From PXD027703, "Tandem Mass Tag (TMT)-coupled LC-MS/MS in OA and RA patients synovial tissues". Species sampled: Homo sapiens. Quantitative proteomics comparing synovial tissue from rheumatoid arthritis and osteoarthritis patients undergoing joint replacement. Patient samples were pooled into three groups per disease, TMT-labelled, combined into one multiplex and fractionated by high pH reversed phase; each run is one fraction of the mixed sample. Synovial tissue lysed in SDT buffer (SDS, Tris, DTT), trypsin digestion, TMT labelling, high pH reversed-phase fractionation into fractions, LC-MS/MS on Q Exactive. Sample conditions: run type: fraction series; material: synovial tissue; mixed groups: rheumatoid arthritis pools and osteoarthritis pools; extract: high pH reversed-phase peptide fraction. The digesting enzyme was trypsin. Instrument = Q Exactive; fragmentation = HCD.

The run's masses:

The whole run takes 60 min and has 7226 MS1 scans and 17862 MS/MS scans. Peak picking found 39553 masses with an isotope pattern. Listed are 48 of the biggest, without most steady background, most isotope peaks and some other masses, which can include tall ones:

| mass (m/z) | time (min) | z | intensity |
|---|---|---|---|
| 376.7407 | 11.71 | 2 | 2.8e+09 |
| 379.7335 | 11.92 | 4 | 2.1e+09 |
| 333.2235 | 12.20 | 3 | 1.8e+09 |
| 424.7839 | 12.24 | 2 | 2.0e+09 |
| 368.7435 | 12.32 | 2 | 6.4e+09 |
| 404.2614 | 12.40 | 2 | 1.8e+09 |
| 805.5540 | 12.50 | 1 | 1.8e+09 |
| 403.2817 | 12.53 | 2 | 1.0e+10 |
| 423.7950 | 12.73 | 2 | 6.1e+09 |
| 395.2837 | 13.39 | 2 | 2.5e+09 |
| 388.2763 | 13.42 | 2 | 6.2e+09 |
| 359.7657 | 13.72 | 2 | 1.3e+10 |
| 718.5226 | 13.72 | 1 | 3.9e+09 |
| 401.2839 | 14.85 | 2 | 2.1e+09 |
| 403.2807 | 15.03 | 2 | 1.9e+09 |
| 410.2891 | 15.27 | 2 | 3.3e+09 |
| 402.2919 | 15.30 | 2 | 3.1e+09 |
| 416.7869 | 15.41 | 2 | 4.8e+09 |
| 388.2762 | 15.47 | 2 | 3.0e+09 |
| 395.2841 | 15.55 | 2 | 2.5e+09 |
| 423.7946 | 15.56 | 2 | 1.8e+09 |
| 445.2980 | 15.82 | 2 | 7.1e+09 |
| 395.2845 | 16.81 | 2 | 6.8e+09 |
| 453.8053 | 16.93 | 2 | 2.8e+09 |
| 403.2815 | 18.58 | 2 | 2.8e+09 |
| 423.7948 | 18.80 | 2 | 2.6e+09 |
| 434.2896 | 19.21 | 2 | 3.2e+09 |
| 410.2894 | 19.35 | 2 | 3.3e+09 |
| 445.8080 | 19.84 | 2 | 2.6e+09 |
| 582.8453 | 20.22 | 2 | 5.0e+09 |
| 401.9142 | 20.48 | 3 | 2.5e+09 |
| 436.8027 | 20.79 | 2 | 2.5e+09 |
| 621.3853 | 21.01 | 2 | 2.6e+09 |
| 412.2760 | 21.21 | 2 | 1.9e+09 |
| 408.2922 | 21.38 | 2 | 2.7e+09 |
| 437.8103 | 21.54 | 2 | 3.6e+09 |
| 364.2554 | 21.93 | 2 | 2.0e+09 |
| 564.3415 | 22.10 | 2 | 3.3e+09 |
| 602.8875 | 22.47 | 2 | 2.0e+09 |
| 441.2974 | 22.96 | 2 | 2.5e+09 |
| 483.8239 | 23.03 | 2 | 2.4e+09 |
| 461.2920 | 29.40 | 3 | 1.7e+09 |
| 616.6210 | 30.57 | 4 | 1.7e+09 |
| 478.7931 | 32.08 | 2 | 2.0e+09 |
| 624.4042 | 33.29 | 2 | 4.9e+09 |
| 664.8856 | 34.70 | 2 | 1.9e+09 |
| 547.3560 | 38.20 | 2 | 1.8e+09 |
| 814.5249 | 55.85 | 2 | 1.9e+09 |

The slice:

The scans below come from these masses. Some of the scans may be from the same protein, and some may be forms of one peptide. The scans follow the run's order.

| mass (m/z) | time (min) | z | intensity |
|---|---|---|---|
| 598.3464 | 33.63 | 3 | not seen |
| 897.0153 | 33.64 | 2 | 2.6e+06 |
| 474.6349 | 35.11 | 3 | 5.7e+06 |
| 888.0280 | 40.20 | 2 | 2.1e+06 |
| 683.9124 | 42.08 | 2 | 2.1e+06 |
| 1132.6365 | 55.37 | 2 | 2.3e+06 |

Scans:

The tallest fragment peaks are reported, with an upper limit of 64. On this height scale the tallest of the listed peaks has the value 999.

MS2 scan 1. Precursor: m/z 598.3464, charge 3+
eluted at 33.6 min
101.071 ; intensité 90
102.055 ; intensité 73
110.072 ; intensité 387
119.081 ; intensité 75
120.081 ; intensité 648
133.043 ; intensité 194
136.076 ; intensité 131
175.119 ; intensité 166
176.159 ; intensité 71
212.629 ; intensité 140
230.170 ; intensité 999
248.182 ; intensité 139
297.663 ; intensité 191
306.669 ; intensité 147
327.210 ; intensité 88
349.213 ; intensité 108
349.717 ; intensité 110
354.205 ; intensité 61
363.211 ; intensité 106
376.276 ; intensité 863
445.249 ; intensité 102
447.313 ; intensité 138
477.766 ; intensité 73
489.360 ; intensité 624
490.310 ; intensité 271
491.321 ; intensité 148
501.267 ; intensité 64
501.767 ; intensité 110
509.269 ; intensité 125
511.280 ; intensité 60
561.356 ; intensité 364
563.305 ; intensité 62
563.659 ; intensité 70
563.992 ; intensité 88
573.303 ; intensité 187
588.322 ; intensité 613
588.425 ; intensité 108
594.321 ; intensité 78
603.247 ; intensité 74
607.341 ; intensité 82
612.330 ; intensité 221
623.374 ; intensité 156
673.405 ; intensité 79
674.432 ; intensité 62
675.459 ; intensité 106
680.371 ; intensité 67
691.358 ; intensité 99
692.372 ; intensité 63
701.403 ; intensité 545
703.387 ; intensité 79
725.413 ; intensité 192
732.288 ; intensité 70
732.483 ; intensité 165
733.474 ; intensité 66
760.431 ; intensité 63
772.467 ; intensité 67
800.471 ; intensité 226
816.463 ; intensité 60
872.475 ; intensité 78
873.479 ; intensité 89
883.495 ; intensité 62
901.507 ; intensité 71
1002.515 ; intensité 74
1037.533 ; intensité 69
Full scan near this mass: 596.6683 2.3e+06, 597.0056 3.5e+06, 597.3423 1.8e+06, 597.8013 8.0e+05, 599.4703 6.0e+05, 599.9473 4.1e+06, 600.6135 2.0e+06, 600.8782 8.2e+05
Call: [+229.1629]-TGAELVTC[+57.0215]GSVLK[+229.1629], 99%
Protein: Stromal cell-derived factor 2-like protein 1 (SDF2L1, Q9HCN8)
Fragment ions:
imm(E): 102.06
imm(C(cam)): 133.04
cleaved tag: 230.17
y1: 376.28
y2: 489.36
b4: 588.32
y3: 588.43
a5: 673.41
y4: 675.46
b5: 701.40
y5: 732.48
b6: 800.47

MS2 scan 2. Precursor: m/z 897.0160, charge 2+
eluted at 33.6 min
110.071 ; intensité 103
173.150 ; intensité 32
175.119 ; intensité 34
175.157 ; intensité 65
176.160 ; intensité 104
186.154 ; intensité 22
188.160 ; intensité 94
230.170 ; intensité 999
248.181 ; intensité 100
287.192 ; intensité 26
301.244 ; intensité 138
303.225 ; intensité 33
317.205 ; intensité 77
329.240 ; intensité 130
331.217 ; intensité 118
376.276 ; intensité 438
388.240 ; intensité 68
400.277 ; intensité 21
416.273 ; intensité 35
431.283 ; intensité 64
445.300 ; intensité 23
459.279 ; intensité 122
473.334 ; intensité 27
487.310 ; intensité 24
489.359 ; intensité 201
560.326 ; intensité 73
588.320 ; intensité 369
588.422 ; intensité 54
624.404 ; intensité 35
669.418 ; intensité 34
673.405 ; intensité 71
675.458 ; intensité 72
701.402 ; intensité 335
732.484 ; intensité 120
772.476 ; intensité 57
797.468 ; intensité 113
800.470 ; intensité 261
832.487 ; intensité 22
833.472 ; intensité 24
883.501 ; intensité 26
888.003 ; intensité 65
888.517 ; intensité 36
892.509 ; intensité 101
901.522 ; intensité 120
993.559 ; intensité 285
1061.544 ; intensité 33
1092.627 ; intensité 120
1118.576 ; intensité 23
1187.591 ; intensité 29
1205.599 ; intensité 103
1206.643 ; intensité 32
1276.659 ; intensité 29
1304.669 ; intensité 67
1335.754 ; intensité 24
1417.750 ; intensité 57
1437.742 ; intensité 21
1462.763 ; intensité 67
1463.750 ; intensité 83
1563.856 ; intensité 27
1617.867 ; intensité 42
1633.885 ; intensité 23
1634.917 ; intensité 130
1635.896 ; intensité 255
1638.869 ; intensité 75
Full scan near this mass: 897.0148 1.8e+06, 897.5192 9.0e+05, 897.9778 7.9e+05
Same neutral mass as scan 1, at another charge and at about the same time. Recurring here: scan 1's b4, b5, b6, y1, y2, y3, y4 and y5.
Call: [+229.1629]-TGAELVTC[+57.0215]GSVLK[+229.1629], 99%
Protein: Stromal cell-derived factor 2-like protein 1 (SDF2L1, Q9HCN8)
Fragment ions:
cleaved tag: 230.17
a1: 303.23
b1: 331.22
y1: 376.28
b2: 388.24
a3: 431.28
b3: 459.28
y2: 489.36
a4: 560.33
b4: 588.32
y3: 588.42
a5: 673.41
y4: 675.46
b5: 701.40
y5: 732.48
a6: 772.48
b6: 800.47
b7-H2O: 883.50
parent-H2O 2+: 888.00
y6: 892.51
b7: 901.52
y7: 993.56
b8: 1061.54
y8: 1092.63
b9: 1118.58
b10-H2O: 1187.59
b10: 1205.60
b11: 1304.67
b12: 1417.75

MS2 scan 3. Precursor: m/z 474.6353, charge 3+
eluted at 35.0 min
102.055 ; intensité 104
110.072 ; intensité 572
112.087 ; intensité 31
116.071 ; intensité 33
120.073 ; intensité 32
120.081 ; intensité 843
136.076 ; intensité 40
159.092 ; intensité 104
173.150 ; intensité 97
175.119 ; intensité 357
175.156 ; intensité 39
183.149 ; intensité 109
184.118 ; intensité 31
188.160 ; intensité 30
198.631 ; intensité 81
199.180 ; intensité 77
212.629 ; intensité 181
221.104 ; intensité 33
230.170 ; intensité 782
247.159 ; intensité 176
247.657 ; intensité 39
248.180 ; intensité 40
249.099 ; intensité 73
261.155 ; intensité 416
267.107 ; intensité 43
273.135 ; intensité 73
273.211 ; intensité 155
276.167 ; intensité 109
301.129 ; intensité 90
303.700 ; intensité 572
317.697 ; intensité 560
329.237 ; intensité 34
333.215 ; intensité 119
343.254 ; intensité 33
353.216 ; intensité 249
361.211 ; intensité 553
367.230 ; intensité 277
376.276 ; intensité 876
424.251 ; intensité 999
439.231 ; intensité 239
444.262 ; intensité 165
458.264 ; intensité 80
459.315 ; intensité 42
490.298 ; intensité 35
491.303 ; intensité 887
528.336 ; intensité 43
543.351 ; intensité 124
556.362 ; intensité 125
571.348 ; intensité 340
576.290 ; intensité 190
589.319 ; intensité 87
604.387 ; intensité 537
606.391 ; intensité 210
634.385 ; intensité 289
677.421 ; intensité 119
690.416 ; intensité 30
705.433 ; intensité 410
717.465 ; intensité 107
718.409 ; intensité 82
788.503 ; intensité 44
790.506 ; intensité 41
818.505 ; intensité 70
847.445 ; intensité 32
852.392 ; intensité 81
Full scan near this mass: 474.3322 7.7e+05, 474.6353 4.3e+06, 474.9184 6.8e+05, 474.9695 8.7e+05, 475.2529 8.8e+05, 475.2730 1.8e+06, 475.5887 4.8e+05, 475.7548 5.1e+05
Call: [+229.1629]-HGPLALIDK[+229.1629], 99%
Protein: Glutamine--fructose-6-phosphate aminotransferase [isomerizing] 2 (GFPT2, O94808)
Fragment ions:
imm(H): 110.07
b1 2+: 184.12
b2 2+: 212.63
cleaved tag: 230.17
b3 2+: 261.16
b4 2+: 317.70
b5 2+: 353.22
b1: 367.23
y1: 376.28
b2: 424.25
y2: 491.30
y8 2+: 528.34
y3: 604.39
a4: 606.39
b4: 634.39
y4: 717.47
y5: 788.50
b6: 818.51

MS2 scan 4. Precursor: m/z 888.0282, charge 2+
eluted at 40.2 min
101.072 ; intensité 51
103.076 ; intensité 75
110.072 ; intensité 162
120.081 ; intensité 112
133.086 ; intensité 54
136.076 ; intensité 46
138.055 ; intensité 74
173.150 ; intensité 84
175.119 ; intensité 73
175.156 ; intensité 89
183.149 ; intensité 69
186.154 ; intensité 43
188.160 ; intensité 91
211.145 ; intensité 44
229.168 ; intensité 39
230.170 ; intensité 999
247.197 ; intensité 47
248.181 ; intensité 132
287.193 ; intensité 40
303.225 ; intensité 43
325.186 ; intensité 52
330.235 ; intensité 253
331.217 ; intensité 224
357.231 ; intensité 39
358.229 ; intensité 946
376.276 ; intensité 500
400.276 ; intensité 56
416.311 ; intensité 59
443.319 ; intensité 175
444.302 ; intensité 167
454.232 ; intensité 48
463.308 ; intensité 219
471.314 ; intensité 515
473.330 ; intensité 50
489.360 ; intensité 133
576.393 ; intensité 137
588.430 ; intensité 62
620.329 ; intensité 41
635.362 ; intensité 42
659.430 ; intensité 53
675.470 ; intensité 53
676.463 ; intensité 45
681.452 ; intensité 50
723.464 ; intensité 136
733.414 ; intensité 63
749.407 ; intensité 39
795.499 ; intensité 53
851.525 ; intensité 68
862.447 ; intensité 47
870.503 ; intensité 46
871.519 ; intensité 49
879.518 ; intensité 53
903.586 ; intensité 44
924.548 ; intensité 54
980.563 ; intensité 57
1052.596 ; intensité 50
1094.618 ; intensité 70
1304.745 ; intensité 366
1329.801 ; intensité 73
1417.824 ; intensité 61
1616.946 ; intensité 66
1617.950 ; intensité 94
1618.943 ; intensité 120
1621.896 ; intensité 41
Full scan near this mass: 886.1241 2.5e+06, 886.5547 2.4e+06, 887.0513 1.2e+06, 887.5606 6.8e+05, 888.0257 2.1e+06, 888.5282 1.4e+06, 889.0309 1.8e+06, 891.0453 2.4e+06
Call: [+229.1629]-QIPLNEQFLSK[+229.1629], 99%
Protein: Aldehyde oxidase (AOX1, Q06278)
Fragment ions:
imm(Q): 101.07
imm(F): 120.08
internal IP-CO: 183.15
internal IP: 211.15
cleaved tag: 230.17
internal PLN: 325.19
a1: 330.24
b1: 358.23
y1: 376.28
a2: 443.32
internal PLNE: 454.23
y2: 463.31
b2: 471.31
y3: 576.39
b4: 681.45
y4: 723.46
b5: 795.50
y5: 851.53
parent-NH3 2+: 879.52
b6: 924.55
y6: 980.56
b7: 1052.60
y7: 1094.62
y9: 1304.75
y10: 1417.82

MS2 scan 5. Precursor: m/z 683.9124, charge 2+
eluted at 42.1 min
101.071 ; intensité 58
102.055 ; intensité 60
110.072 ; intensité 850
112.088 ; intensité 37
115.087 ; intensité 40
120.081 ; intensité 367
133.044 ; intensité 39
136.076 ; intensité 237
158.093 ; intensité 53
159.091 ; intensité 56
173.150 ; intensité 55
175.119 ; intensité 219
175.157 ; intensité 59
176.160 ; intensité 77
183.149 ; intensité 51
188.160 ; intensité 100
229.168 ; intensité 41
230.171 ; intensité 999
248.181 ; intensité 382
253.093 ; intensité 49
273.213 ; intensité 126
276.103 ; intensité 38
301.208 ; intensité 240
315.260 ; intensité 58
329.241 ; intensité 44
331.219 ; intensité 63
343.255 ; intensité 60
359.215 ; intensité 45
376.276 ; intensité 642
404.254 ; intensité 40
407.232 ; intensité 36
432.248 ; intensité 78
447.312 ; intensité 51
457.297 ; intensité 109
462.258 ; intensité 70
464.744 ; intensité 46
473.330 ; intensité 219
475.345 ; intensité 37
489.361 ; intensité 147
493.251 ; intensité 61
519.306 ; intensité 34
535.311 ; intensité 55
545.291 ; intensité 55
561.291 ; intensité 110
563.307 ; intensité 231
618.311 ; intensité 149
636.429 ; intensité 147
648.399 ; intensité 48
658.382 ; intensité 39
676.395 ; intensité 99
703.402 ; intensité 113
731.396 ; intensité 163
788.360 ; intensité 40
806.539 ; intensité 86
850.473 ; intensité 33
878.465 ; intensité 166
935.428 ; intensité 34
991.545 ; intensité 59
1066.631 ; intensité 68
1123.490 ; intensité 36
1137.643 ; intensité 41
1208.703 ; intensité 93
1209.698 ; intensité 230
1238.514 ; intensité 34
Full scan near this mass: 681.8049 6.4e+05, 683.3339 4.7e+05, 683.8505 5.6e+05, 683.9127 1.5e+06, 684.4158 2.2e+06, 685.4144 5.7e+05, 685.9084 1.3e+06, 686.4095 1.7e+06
Call: [+229.1629]-AMEGIFIK[+229.1629], 99%
Protein: Stromal cell-derived factor 2-like protein 1 (SDF2L1, Q9HCN8)
Fragment ions:
imm(E): 102.06
imm(F): 120.08
cleaved tag: 230.17
a1: 273.21
b1: 301.21
y1: 376.28
a2: 404.25
b2: 432.25
y2: 489.36
b3: 561.29
b4: 618.31
y3: 636.43
a5: 703.40
b5: 731.40
y5: 806.54
a6: 850.47
b6: 878.47
b7: 991.55

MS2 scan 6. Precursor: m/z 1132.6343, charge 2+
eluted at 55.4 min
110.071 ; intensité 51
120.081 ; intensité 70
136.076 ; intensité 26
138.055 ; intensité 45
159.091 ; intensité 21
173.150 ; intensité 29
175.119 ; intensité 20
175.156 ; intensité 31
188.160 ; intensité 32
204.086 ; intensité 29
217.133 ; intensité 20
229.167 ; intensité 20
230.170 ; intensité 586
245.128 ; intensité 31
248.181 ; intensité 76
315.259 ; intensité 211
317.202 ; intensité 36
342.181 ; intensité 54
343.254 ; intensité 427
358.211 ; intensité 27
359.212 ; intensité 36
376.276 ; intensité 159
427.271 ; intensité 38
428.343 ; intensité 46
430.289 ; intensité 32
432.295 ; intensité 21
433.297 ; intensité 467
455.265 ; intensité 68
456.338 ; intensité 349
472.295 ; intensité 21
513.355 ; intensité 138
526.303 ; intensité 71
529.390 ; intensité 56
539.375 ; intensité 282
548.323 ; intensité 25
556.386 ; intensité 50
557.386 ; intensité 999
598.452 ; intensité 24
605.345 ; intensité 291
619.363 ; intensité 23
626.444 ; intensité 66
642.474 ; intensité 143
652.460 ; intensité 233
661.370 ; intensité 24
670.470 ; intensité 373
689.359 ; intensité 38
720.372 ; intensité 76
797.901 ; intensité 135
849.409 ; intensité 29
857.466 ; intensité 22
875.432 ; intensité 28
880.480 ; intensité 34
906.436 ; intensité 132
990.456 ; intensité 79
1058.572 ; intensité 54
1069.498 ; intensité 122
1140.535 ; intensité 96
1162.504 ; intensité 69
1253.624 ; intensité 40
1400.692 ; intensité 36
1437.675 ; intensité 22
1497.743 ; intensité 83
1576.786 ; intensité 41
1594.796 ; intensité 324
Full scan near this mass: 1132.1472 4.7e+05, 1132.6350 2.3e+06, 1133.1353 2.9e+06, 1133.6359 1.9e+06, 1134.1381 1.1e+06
Call: [+229.1629]-IITIPPFLAYGEDGDGK[+229.1629], 99%
Protein: Peptidyl-prolyl cis-trans isomerase FKBP9 (FKBP9, O95302)
Fragment ions:
imm(F): 120.08
imm(Y): 136.08
internal PF-CO: 217.13
cleaved tag: 230.17
internal PF: 245.13
a1: 315.26
internal PPF: 342.18
b1: 343.25
internal PFL: 358.21
y1: 376.28
a2: 428.34
y2: 433.30
internal IPPF: 455.27
b2: 456.34
internal PPFLA: 526.30
a3: 529.39
b3-H2O: 539.38
y3: 548.32
b3: 557.39
y4: 605.35
a4: 642.47
b4-H2O: 652.46
b4: 670.47
y5: 720.37
y13 2+: 797.90
y6: 849.41
y7: 906.44
y8: 1069.50
y9: 1140.54
y10: 1253.62
y11: 1400.69
y12: 1497.74
y13-H2O: 1576.79
y13: 1594.80

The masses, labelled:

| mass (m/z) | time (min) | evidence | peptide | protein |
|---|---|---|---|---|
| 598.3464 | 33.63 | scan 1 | [+229.1629]-TGAELVTC[+57.0215]GSVLK[+229.1629] | SDF2L1 |
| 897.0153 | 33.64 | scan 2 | [+229.1629]-TGAELVTC[+57.0215]GSVLK[+229.1629] | SDF2L1 |
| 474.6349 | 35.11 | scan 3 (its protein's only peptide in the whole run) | [+229.1629]-HGPLALIDK[+229.1629] | GFPT2 (rests on one peptide) |
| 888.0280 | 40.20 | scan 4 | [+229.1629]-QIPLNEQFLSK[+229.1629] | AOX1 |
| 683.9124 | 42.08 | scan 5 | [+229.1629]-AMEGIFIK[+229.1629] | SDF2L1 |
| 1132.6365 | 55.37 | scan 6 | [+229.1629]-IITIPPFLAYGEDGDGK[+229.1629] | FKBP9 |

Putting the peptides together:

- Scans 1, 2 and 5: 2 peptides of Stromal cell-derived factor 2-like protein 1 (SDF2L1, Q9HCN8). These scans cover residues 31-43 and 202-209 of its 221 residues.